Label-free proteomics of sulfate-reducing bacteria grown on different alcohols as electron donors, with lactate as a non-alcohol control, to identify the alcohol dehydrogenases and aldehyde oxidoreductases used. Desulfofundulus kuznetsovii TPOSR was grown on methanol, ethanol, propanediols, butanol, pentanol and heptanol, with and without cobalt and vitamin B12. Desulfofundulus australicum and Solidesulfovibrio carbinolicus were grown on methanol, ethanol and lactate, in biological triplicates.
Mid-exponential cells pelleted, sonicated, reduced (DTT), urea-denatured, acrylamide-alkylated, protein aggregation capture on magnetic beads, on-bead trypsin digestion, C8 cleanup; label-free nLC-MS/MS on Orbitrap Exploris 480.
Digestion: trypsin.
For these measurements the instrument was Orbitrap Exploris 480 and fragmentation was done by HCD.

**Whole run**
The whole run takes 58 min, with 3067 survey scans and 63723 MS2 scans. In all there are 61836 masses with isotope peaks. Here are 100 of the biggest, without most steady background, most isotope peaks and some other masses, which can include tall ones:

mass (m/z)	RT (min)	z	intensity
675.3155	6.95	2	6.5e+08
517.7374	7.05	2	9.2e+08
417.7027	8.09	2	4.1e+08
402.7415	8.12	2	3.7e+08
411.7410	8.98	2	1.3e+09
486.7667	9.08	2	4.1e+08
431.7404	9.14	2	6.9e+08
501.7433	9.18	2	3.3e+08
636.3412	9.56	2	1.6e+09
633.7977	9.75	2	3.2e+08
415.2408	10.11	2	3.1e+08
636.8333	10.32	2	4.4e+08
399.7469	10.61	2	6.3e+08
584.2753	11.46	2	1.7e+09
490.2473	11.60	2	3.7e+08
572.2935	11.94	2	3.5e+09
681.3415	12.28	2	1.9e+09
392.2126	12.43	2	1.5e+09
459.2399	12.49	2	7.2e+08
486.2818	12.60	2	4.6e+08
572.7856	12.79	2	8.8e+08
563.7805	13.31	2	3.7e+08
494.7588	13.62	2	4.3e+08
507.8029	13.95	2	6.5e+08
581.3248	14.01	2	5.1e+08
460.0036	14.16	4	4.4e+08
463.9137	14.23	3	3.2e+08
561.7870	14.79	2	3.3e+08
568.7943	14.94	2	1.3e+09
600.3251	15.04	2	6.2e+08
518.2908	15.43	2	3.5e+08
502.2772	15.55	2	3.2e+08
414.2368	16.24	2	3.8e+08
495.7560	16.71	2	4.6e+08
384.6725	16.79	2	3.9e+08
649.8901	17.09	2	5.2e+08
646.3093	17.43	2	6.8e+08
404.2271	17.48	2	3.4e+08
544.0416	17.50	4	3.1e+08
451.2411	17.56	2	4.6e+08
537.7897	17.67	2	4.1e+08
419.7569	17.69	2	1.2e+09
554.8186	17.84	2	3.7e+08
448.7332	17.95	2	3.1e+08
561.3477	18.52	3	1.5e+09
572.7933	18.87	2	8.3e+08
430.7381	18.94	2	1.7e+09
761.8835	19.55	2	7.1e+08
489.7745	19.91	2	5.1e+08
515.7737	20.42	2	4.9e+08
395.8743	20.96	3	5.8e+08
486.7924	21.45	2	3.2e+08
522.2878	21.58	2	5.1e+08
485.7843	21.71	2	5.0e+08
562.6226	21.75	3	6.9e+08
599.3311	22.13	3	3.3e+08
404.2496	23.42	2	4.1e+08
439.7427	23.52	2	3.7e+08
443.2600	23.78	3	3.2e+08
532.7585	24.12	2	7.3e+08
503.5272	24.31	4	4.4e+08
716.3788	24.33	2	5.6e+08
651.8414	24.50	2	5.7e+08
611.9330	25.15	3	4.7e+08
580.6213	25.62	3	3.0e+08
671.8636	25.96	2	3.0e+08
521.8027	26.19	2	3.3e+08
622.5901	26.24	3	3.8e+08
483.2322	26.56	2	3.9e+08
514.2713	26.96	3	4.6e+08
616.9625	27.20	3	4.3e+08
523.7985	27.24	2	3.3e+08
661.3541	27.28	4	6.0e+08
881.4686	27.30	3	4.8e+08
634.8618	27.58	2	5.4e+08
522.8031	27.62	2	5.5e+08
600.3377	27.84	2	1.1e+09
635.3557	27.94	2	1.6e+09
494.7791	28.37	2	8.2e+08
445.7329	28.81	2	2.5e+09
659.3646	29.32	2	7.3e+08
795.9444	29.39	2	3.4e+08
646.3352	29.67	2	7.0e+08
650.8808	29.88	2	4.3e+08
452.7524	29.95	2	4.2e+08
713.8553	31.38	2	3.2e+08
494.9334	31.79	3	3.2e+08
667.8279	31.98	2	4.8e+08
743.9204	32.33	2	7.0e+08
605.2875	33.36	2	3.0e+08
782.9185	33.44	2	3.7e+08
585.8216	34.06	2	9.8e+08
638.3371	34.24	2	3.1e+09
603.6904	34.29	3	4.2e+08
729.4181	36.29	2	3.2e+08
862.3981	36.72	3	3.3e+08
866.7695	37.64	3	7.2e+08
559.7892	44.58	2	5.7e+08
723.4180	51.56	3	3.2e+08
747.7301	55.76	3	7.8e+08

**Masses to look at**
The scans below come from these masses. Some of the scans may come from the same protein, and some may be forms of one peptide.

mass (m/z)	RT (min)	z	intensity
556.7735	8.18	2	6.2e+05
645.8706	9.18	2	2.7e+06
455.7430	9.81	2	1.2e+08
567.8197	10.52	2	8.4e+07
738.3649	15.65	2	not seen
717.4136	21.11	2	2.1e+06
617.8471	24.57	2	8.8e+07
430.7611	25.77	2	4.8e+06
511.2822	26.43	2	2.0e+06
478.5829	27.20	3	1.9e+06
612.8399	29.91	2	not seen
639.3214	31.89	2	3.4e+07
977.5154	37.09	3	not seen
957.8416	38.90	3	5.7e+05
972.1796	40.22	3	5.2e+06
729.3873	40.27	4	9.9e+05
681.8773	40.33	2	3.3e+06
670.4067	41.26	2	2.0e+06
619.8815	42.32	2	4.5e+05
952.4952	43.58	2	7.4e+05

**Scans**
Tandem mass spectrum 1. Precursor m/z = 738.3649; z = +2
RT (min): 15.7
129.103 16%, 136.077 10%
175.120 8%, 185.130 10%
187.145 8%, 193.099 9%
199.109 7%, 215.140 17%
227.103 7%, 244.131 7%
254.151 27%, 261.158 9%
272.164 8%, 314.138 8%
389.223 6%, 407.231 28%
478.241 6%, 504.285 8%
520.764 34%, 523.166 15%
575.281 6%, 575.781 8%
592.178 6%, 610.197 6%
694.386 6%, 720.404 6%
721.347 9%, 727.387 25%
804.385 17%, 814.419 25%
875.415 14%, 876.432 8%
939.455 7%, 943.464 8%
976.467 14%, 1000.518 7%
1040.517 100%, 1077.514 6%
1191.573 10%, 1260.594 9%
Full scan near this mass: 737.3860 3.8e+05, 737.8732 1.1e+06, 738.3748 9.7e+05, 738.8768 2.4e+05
Best candidate: not identified

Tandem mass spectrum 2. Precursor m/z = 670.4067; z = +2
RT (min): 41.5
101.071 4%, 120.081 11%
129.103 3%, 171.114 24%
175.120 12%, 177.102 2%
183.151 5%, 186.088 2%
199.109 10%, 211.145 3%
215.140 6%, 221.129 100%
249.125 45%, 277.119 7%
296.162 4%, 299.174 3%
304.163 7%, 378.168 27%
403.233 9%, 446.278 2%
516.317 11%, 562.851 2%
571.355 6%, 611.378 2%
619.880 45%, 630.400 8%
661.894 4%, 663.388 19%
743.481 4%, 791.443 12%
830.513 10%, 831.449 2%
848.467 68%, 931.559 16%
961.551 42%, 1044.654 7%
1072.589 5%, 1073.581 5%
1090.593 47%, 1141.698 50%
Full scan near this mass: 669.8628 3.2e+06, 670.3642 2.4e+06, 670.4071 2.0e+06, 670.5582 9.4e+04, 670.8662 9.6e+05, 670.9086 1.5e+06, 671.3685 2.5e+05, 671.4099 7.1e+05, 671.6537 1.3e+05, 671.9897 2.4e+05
Best candidate: TPPLTSILAGITR (almost certain)
Ion assignments: 171.114 = a2 | 175.120 = y1 | 199.109 = b2 | 296.162 = b3 | 446.278 = y4 | 571.355 = y11++ | 619.880 = y12++ | 630.400 = y6 | 661.894 = precursor-NH3++ | 743.481 = y7 | 830.513 = y8 | 931.559 = y9 | 1044.654 = y10 | 1141.698 = y11
Likely also present: TFELGQFLVER, 2+, precursor 669.86. Ions: 249.125 = b2 | 304.163 = y2 | 378.168 = b3 | 403.233 = y3 | 516.317 = y4 | 663.388 = y5 | 791.443 = y6 | 848.467 = y7 | 961.551 = y8 | 1090.593 = y9

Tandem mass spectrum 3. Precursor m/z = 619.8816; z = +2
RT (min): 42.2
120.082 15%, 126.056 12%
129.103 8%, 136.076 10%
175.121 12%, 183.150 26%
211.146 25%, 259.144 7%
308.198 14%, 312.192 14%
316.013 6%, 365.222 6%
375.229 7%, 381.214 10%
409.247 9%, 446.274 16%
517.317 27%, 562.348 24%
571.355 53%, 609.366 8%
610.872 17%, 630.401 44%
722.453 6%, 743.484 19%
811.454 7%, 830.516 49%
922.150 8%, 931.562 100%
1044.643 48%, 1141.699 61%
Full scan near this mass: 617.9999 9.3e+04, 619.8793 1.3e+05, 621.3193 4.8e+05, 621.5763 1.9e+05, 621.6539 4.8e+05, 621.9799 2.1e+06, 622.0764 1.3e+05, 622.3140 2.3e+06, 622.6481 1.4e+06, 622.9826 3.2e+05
Relative to scan 2, the neutral mass is about 101.05 Da lighter. Recurring here: that scan's y4, y6, y7, y8, y9, y10, y11 and y11++.
Best candidate: PPLTSILAGITR (almost certain)
Ion assignments: 175.121 = y1 | 183.150 = int. PL-CO | 211.146 = int. PL | 259.144 = y2-NH3 | 308.198 = b3 | 312.192 = int. PLT | 409.247 = b4 | 446.274 = y4 | 517.317 = y5 | 562.348 = y11-H2O++ | 571.355 = y11++ | 609.366 = b6 | 610.872 = precursor-H2O++ | 630.401 = y6 | 722.453 = b7 | 743.484 = y7 | 830.516 = y8 | 931.562 = y9 | 1044.643 = y10 | 1141.699 = y11

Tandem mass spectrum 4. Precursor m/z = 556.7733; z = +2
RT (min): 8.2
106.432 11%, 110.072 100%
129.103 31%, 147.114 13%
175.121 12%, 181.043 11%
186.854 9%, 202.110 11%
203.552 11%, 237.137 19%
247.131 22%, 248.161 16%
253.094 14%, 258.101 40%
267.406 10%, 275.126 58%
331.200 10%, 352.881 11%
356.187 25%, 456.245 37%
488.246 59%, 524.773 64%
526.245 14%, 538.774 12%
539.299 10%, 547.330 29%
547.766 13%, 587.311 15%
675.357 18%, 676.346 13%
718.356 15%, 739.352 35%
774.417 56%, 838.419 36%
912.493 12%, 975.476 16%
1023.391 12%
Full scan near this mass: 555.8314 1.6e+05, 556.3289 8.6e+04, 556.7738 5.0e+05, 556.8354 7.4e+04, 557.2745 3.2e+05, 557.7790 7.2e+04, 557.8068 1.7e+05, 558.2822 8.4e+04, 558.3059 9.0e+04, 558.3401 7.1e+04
Best candidate: HHVNVMM[Oxidation]TK (highly likely); HHVNVM[Oxidation]MTK (less likely)
The peaks do not settle the modification site.
Ion assignments under the best match: 110.072 = imm(H) | 129.103 = y1-H2O | 147.114 = y1 | 237.137 = int. HV | 247.131 = a2 | 248.161 = y2 | 275.126 = b2 | 331.200 = y3-CH4SO | 356.187 = b3-H2O | 488.246 = b4 | 524.773 = precursor-CH4SO++ | 526.245 = y4 | 547.766 = precursor-H2O++ | 587.311 = b5 | 675.357 = y6-CH4SO | 718.356 = b6 | 739.352 = y6 | 774.417 = y7-CH4SO | 838.419 = y7 | 975.476 = y8

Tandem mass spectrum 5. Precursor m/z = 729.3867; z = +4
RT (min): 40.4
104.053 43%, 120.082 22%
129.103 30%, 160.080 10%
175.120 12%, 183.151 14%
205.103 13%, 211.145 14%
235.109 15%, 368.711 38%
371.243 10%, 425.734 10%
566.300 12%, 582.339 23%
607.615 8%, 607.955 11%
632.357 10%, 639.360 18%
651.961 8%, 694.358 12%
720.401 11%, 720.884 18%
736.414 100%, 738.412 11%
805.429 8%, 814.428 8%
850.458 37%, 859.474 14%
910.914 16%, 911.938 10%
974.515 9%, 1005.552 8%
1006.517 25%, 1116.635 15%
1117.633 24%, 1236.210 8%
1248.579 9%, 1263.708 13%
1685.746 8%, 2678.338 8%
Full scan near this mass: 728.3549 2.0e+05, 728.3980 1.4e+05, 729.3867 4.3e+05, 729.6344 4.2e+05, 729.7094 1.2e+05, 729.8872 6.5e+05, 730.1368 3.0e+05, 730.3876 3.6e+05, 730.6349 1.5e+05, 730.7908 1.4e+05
Best candidate: MTAGYIRPLIFIGSGEAMGVNPGPNPVR (highly likely)
Ion assignments: 104.053 = imm(M) | 120.082 = imm(F) | 175.120 = y1 | 183.151 = int. PL-CO | 205.103 = a2 | 211.145 = int. PL | 368.711 = y7++ | 371.243 = y3 | 425.734 = y8++ | 582.339 = y5 | 632.357 = b11++ | 639.360 = y6 | 736.414 = y7 | 850.458 = y8 | 1116.635 = b10 | 1263.708 = b11

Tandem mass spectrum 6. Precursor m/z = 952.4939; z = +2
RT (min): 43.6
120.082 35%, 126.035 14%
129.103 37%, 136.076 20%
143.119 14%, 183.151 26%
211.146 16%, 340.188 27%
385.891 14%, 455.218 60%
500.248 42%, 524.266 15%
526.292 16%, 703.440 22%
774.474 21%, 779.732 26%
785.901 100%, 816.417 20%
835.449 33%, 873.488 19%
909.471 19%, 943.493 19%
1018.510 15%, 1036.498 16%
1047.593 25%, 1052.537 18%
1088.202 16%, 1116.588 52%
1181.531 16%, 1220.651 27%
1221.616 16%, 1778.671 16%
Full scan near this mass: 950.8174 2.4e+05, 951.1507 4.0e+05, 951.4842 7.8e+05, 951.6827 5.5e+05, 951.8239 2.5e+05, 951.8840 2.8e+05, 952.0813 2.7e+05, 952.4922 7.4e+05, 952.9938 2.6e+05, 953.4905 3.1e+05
Best candidate: unidentified

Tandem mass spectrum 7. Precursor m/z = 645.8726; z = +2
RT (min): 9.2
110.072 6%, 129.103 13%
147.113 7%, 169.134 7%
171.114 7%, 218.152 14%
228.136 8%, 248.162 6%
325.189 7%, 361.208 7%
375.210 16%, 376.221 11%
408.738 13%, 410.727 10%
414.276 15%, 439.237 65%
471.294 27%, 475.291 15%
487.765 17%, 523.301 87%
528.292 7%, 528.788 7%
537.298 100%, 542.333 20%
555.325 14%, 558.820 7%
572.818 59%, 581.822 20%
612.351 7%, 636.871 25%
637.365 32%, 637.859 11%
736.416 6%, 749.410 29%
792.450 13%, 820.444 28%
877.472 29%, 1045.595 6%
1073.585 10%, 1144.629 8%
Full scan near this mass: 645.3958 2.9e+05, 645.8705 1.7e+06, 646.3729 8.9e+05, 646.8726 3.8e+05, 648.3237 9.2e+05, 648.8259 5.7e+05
Best candidate: RVIGEGHAGPVAK (almost certain)
Ion assignments: 110.072 = imm(H) | 129.103 = y1-H2O | 147.113 = y1 | 171.114 = int. IG | 218.152 = y2 | 325.189 = int. AGPV | 375.210 = b7++ | 410.727 = b8++ | 414.276 = y4 | 439.237 = b9++ | 471.294 = y5 | 487.765 = b10++ | 528.292 = b11-H2O++ | 528.788 = b11-NH3++ | 537.298 = b11++ | 542.333 = y6 | 555.325 = b5 | 558.820 = y12-H2O++ | 572.818 = b12++ | 612.351 = b6 | 636.871 = precursor-H2O++ | 637.365 = precursor-NH3++ | 736.416 = y8 | 749.410 = b7 | 792.450 = a8 | 820.444 = b8 | 877.472 = b9 | 1045.595 = a11 | 1073.585 = b11 | 1144.629 = b12

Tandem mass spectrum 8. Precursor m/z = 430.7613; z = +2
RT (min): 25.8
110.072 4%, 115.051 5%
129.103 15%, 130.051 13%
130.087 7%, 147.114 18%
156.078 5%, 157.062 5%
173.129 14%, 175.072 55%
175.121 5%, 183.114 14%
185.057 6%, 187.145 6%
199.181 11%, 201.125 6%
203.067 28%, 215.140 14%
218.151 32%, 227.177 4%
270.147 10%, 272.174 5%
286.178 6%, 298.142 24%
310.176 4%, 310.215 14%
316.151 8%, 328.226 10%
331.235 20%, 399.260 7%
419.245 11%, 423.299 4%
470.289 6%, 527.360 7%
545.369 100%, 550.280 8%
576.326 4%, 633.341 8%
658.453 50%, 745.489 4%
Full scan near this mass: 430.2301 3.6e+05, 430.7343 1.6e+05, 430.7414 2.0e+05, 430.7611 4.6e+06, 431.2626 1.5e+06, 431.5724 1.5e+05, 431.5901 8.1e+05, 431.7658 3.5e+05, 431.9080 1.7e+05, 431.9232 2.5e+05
Best candidate: DSLITLAK (almost certain)
Ion assignments: 129.103 = y1-H2O | 130.087 = y1-NH3 | 147.114 = y1 | 175.072 = a2 | 185.057 = b2-H2O | 187.145 = int. IT-CO | 199.181 = int. LI-CO | 201.125 = y2-NH3 | 203.067 = b2 | 215.140 = int. IT | 218.151 = y2 | 227.177 = int. LI | 286.178 = int. TLA | 298.142 = b3-H2O | 310.215 = int. LIT-H2O | 316.151 = b3 | 328.226 = int. LIT | 331.235 = y3 | 399.260 = int. ITLA | 527.360 = y5-H2O | 545.369 = y5 | 658.453 = y6 | 745.489 = y7

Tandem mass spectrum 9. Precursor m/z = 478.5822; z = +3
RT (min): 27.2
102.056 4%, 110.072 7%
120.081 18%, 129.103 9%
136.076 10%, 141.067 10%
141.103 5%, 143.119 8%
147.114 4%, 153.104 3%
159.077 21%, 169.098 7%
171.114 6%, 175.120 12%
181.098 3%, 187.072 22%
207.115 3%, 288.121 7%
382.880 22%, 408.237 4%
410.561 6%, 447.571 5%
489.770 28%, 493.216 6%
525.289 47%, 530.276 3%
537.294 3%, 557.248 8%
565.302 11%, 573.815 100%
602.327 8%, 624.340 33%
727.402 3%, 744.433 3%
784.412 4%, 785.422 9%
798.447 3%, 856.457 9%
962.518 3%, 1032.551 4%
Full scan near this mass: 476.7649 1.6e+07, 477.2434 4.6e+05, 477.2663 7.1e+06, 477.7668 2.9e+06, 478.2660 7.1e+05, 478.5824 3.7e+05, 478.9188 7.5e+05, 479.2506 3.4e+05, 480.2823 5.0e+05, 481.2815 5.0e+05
Best candidate: GETPAYANWLRR (almost certain)
Ion assignments: 102.056 = imm(E) | 136.076 = imm(Y) | 141.103 = int. PA-CO | 159.077 = a2 | 169.098 = int. PA | 175.120 = y1 | 187.072 = b2 | 288.121 = b3 | 382.880 = y9+++ | 408.237 = y6++ | 489.770 = y7++ | 525.289 = y8++ | 565.302 = y9-NH3++ | 573.815 = y9++ | 624.340 = y10++ | 727.402 = y5-NH3 | 744.433 = y5 | 798.447 = y6-NH3 | 1032.551 = y8-NH3

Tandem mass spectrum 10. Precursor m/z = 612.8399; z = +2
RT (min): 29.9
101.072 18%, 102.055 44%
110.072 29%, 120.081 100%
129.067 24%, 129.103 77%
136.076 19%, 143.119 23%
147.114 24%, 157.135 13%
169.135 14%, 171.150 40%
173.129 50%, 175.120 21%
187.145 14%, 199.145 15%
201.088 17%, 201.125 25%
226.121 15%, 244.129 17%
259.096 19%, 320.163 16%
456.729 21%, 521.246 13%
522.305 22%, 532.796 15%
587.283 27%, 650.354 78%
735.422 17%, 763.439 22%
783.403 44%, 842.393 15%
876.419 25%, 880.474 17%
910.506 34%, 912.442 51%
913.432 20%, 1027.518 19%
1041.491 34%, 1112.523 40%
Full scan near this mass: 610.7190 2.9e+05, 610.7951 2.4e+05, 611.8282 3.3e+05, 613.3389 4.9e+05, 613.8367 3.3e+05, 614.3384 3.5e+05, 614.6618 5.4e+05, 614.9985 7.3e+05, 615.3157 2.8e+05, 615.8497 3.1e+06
Best candidate: AATAFLPASTFK (highly likely)
Ion assignments: 120.081 = imm(F) | 129.103 = y1-H2O | 147.114 = y1 | 226.121 = b3-H2O | 244.129 = b3 | 320.163 = int. TAF | 532.796 = y10-H2O++ | 650.354 = y6 | 763.439 = y7 | 910.506 = y8

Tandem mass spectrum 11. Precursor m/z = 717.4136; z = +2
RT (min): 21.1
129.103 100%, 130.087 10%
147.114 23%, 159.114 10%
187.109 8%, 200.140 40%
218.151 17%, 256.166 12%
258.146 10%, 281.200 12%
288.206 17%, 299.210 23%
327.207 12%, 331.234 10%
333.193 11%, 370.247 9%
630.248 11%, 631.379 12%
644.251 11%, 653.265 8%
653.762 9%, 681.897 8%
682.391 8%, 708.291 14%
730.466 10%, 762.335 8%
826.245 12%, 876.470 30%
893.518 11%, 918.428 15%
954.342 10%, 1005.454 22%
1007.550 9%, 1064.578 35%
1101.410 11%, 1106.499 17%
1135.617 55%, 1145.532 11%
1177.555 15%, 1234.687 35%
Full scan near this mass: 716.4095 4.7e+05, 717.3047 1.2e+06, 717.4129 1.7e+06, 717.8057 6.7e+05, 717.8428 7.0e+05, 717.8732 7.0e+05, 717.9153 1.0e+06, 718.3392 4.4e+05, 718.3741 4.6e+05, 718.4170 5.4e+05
Best candidate: AKVAGNYVNSVLAK (almost certain)
Ion assignments: 129.103 = y1-H2O | 130.087 = y1-NH3 | 147.114 = y1 | 159.114 = int. SV-CO | 187.109 = int. SV | 200.140 = b2 | 218.151 = y2 | 281.200 = b3-H2O | 299.210 = b3 | 331.234 = y3 | 370.247 = b4 | 631.379 = y6 | 681.897 = y13++ | 893.518 = y8 | 1007.550 = y9 | 1064.578 = y10 | 1135.617 = y11 | 1234.687 = y12
Likely also present: SGIATSGVDDDELR, 2+, precursor 717.84. Ions: 258.146 = b3 | 288.206 = y2 | 762.335 = y6 | 918.428 = y8 | 1005.454 = y9 | 1106.499 = y10

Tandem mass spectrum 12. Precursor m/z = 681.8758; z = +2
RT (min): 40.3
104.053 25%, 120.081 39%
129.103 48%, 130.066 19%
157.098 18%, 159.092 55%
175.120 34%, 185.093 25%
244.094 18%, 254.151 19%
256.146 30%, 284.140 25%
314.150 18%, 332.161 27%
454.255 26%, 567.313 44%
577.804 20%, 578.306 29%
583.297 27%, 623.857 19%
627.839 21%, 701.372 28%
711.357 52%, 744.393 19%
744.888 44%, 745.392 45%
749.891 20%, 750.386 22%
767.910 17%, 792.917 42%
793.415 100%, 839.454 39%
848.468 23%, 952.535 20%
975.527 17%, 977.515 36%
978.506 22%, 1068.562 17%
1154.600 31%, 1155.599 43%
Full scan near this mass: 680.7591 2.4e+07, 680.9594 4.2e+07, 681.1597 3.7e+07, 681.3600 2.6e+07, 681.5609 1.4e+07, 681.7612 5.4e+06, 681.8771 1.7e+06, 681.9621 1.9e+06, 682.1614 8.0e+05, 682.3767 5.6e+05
Best candidate: ISALEQLDFLGR as its M+1 isotope (about even)
Ion assignments: 120.081 = imm(F) | 175.120 = y1 | 254.151 = b3-H2O | 848.468 = y7 | 977.515 = y8

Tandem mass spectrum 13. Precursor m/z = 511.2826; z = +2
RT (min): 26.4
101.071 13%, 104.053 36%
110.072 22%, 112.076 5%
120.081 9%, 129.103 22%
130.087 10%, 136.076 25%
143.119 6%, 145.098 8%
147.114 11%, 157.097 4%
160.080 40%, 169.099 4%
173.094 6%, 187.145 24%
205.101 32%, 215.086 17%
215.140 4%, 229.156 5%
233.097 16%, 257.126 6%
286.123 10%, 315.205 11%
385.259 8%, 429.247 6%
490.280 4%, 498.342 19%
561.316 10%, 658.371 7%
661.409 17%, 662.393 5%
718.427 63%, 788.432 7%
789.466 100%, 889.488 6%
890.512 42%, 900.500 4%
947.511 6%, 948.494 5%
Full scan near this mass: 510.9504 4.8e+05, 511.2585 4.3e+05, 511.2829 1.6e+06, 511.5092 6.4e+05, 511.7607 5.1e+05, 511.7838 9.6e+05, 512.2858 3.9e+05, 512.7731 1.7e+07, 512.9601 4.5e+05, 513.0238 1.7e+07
Best candidate: MTAGYIRPL (almost certain)
Ion assignments: 104.053 = imm(M) | 136.076 = imm(Y) | 145.098 = int. TA-CO | 173.094 = int. TA | 205.101 = a2 | 215.086 = b2-H2O | 229.156 = y2 | 233.097 = b2 | 286.123 = b3-H2O | 385.259 = y3 | 490.280 = int. GYIR | 498.342 = y4 | 661.409 = y5 | 718.427 = y6 | 789.466 = y7 | 890.512 = y8

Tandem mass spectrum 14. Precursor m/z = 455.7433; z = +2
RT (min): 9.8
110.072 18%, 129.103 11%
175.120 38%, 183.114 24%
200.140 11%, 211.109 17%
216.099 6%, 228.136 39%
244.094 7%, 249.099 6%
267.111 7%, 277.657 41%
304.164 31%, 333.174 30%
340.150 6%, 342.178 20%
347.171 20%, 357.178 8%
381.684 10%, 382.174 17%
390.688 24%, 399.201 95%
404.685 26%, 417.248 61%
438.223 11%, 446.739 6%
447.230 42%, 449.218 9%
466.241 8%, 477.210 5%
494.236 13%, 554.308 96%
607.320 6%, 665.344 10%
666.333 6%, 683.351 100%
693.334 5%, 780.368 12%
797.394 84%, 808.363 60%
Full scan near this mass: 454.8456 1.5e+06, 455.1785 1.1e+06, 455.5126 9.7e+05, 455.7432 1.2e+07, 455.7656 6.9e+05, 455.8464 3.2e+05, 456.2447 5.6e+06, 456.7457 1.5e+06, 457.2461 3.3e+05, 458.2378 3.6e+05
Best candidate: LNEHIER (almost certain)
Ion assignments: 110.072 = imm(H) | 175.120 = y1 | 200.140 = a2 | 211.109 = b2-NH3 | 216.099 = int. NE-CO | 228.136 = b2 | 244.094 = int. NE | 249.099 = int. EH-H2O | 267.111 = int. EH | 277.657 = y4++ | 304.164 = y2 | 333.174 = y5-H2O++ | 340.150 = b3-NH3 | 342.178 = y5++ | 357.178 = b3 | 390.688 = y6-NH3++ | 399.201 = y6++ | 417.248 = y3 | 446.739 = precursor-H2O++ | 447.230 = precursor-NH3++ | 466.241 = a4 | 477.210 = b4-NH3 | 494.236 = b4 | 554.308 = y4 | 607.320 = b5 | 665.344 = y5-H2O | 683.351 = y5 | 780.368 = y6-NH3 | 797.394 = y6

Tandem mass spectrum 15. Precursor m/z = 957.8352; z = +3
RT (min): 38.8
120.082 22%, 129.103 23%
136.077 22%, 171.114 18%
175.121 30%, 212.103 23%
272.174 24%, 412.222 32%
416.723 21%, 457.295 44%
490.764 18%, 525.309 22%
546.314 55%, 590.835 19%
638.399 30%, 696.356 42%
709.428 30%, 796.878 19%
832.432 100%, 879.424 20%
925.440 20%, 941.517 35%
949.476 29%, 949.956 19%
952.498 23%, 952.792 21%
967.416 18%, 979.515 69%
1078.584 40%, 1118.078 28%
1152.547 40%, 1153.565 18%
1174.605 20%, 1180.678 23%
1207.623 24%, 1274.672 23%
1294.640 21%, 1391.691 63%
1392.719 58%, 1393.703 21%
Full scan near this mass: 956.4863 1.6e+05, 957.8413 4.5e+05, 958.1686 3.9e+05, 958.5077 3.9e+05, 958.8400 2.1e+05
Best candidate: IPNSLIALETGAVSNPSEVFPYDGKPR (almost certain)
Ion assignments: 120.082 = imm(F) | 136.077 = imm(Y) | 171.114 = int. AV | 175.121 = y1 | 212.103 = int. PN | 272.174 = y2 | 412.222 = b4 | 416.723 = y7++ | 457.295 = y4 | 525.309 = b5 | 638.399 = b6 | 696.356 = y12++ | 709.428 = b7 | 796.878 = y14++ | 832.432 = y7 | 979.515 = y8 | 1078.584 = y9 | 1180.678 = b12 | 1207.623 = y10 | 1294.640 = y11 | 1391.691 = y12

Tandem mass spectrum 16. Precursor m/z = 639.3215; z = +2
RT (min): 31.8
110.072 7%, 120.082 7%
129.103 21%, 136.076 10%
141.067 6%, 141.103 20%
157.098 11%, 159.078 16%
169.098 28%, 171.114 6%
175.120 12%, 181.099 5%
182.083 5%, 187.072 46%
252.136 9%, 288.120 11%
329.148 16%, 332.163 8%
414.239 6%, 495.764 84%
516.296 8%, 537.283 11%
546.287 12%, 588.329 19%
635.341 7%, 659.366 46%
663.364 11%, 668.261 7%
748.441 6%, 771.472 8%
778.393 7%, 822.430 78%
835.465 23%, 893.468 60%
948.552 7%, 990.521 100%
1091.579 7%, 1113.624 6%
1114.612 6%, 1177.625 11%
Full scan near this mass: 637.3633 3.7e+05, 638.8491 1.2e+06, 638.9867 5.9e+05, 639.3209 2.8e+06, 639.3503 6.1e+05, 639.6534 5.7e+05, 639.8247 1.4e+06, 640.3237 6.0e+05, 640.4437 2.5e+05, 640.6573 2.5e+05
Against scan 9, this peptide measures about 156.10 Da lighter. The peaks in common include that scan's b2, b3 and y1. Moved by the same mass, divided by the ion's charge: scan 9's y5 to 588.329 (y4 here), y9++ to 495.764 (y8++ here), y10++ to 546.287 (y9++ here).
Best candidate: GETPAYANWLR (almost certain)
Ion assignments: 136.076 = imm(Y) | 141.103 = int. PA-CO | 159.078 = a2 | 169.098 = int. PA | 175.120 = y1 | 187.072 = b2 | 288.120 = b3 | 332.163 = int. PAY | 495.764 = y8++ | 537.283 = y9-H2O++ | 546.287 = y9++ | 588.329 = y4 | 659.366 = y5 | 822.430 = y6 | 893.468 = y7 | 990.521 = y8 | 1091.579 = y9
Likely also present: VGGDISIM[Oxidation]LLDK, 2+, precursor 638.85. Ions: 157.098 = b2 | 329.148 = b4 | 835.465 = y7 | 948.552 = y8 | 1177.625 = y11

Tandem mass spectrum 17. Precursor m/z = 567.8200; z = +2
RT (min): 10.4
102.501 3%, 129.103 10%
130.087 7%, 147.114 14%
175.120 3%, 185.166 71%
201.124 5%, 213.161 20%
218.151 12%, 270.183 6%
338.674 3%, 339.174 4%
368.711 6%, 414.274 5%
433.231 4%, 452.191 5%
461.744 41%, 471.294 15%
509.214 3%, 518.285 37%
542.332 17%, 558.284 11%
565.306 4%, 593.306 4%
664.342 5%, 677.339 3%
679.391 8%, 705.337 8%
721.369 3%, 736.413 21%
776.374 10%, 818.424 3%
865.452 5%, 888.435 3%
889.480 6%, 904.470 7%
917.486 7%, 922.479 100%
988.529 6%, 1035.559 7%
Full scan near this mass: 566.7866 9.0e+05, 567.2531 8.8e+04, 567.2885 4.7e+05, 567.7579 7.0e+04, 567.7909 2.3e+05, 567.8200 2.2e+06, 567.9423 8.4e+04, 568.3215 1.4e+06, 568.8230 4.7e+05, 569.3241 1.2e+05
Against scan 7, the neutral mass is about 156.11 Da lighter. Shared peaks include scan 7's y1, y2, y4, y5, y6 and y8. Shifted by that mass: that scan's b7 to 593.306 (b6 here), b8 to 664.342 (b7 here), b9 to 721.369 (b8 here), b11 to 917.486 (b10 here), b12 to 988.529 (b11 here).
Best candidate: VIGEGHAGPVAK (almost certain)
Ion assignments: 129.103 = y1-H2O | 130.087 = y1-NH3 | 147.114 = y1 | 185.166 = a2 | 201.124 = y2-NH3 | 213.161 = b2 | 218.151 = y2 | 270.183 = b3 | 368.711 = y8++ | 414.274 = y4 | 433.231 = y9++ | 461.744 = y10++ | 471.294 = y5 | 518.285 = y11++ | 542.332 = y6 | 593.306 = b6 | 664.342 = b7 | 679.391 = y7 | 721.369 = b8 | 736.413 = y8 | 818.424 = b9 | 865.452 = y9 | 904.470 = y10-H2O | 917.486 = b10 | 922.479 = y10 | 988.529 = b11 | 1035.559 = y11

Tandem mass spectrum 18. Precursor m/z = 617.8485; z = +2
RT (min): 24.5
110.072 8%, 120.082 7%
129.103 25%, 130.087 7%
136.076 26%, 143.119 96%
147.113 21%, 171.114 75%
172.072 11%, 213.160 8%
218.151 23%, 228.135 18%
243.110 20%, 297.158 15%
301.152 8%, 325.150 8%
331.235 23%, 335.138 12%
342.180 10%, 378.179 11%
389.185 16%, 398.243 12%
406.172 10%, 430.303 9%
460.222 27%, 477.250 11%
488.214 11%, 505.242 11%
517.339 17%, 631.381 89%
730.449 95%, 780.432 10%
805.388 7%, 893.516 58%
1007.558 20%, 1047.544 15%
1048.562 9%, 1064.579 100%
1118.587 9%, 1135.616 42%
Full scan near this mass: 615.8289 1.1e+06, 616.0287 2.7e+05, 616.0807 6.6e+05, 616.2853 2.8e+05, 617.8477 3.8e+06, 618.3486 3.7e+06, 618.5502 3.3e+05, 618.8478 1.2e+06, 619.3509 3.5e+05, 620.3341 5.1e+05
Against scan 11, this peptide measures about 199.13 Da lighter. Recurring here: that scan's y1, y2, y3, y6, y8, y9, y10 and y11. Shifted by that mass: scan 11's b4 to 171.114 (b2 here).
Best candidate: VAGNYVNSVLAK (almost certain)
Ion assignments: 129.103 = y1-H2O | 130.087 = y1-NH3 | 136.076 = imm(Y) | 143.119 = a2 | 147.113 = y1 | 171.114 = b2 | 172.072 = int. GN | 213.160 = int. VL | 218.151 = y2 | 228.135 = b3 | 243.110 = int. AGN | 301.152 = int. VNS | 325.150 = b4-NH3 | 331.235 = y3 | 335.138 = int. GNY | 342.180 = b4 | 406.172 = int. AGNY | 430.303 = y4 | 477.250 = a5 | 488.214 = b5-NH3 | 505.242 = b5 | 517.339 = y5 | 631.381 = y6 | 730.449 = y7 | 805.388 = b8 | 893.516 = y8 | 1007.558 = y9 | 1047.544 = y10-NH3 | 1064.579 = y10 | 1118.587 = y11-NH3 | 1135.616 = y11

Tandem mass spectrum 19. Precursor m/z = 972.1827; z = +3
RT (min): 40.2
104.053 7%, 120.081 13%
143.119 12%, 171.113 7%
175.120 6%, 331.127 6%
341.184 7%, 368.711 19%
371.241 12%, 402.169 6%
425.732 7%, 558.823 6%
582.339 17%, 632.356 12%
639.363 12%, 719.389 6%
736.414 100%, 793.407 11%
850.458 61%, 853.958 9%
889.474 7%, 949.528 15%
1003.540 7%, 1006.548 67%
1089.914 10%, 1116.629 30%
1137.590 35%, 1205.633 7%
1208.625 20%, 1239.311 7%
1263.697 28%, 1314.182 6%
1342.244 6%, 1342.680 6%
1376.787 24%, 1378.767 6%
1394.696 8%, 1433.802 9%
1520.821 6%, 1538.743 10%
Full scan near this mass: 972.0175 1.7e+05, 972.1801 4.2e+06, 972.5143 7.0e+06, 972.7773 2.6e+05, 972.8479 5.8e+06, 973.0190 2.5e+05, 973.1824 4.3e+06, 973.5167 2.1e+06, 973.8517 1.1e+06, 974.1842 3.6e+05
Same neutral mass as scan 5, in a different charge state and at about the same time. Shared peaks include that scan's y1, y3, y5, y6, y7, y7++, y8 and y8++.
Best candidate: MTAGYIRPLIFIGSGEAMGVNPGPNPVR (almost certain)
Ion assignments: 104.053 = imm(M) | 120.081 = imm(F) | 143.119 = int. IG-CO | 171.113 = int. IG | 175.120 = y1 | 331.127 = int. GSGE | 368.711 = y7++ | 371.241 = y3 | 425.732 = y8++ | 558.823 = b10++ | 582.339 = y5 | 632.356 = b11++ | 639.363 = y6 | 719.389 = y7-NH3 | 736.414 = y7 | 793.407 = b7 | 850.458 = y8 | 853.958 = b16++ | 889.474 = b17++ | 949.528 = y9 | 1003.540 = b9 | 1006.548 = y10 | 1116.629 = b10 | 1137.590 = y11 | 1208.625 = y12 | 1263.697 = b11 | 1376.787 = b12 | 1394.696 = y14 | 1433.802 = b13 | 1538.743 = y16

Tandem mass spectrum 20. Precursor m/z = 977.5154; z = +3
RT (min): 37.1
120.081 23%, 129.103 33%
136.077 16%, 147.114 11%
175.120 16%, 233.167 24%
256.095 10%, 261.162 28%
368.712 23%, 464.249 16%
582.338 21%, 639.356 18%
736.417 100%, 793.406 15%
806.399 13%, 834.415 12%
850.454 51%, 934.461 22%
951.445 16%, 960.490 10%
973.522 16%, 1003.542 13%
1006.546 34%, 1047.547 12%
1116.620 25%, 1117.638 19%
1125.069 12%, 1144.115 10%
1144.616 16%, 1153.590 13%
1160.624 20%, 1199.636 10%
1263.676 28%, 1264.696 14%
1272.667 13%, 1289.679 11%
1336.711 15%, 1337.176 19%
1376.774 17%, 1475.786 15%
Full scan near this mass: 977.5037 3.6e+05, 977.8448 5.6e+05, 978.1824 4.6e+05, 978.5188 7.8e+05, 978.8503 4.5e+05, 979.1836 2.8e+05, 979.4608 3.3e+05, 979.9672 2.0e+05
Compared with scan 19, this peptide measures about 16.00 Da heavier. Recurring here: scan 19's b12, y1, y5, y6, y7, y7++, y8 and y10. Shifted by that mass: scan 19's y11 to 1153.590.
Best candidate: MTAGYIRPLIFIGSGEAM[Oxidation]GVNPGPNPVR (highly likely)
Ion assignments: 120.081 = imm(F) | 136.077 = imm(Y) | 175.120 = y1 | 368.712 = y7++ | 582.338 = y5 | 639.356 = y6 | 736.417 = y7 | 793.406 = b7 | 834.415 = y17++ | 850.454 = y8 | 1003.542 = b9 | 1006.546 = y10 | 1116.620 = b10 | 1153.590 = y11 | 1263.676 = b11 | 1376.774 = b12
Likely also present: FLEQQNQVLQTKWELLQQVDTSTR, 3+, precursor 978.18. Ions: 261.162 = b2 | 464.249 = y4 | 806.399 = y7 | 934.461 = y8 | 1047.547 = y9 | 1160.624 = y10 | 1289.679 = y11

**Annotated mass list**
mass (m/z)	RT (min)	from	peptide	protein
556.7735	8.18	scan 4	HHVNVMM[Oxidation]TK (site uncertain)	ilvE
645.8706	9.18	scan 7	RVIGEGHAGPVAK	ilvE
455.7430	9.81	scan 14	LNEHIER	ilvE
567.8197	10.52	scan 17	VIGEGHAGPVAK	ilvE
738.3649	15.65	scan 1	unlabelled	-
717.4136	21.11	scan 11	AKVAGNYVNSVLAK	ilvE
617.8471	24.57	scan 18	VAGNYVNSVLAK	ilvE
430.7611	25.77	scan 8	DSLITLAK	ilvE
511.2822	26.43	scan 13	MTAGYIRPL	ilvE
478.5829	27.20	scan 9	GETPAYANWLRR	ilvE
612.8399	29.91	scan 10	AATAFLPASTFK	Beta-lactamase (A0A4P6HP49)
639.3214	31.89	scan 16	GETPAYANWLR	ilvE
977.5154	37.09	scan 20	MTAGYIRPLIFIGSGEAM[Oxidation]GVNPGPNPVR	ilvE
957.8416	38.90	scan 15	IPNSLIALETGAVSNPSEVFPYDGKPR	Beta-lactamase (A0A4P6HP49)
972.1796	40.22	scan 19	MTAGYIRPLIFIGSGEAMGVNPGPNPVR	ilvE
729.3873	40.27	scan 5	MTAGYIRPLIFIGSGEAMGVNPGPNPVR	ilvE
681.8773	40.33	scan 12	ISALEQLDFLGR as its M+1 isotope (uncertain)	Beta-lactamase (A0A4P6HP49), if the peptide is right
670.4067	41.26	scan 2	TPPLTSILAGITR	ilvE
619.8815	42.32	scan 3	PPLTSILAGITR	ilvE
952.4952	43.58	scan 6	unlabelled	-

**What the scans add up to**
- Scans 2, 3, 4, 5, 7, 8, 9, 11, 13, 14, 16, 17, 18, 19 and 20: 13 peptides of Branched-chain-amino-acid aminotransferase (ilvE, A0A4P6HRL7, Solidesulfovibrio carbinolicus). These scans cover residues 54-60, 92-119, 150-172, 210-230, 270-282 and 294-305 of its 308 residues.
- Scans 10 and 15: 2 peptides of Beta-lactamase (C3Y92_18075, A0A4P6HP49, Solidesulfovibrio carbinolicus). These scans cover residues 63-101 of its 268 residues. Scan 12 may belong here too.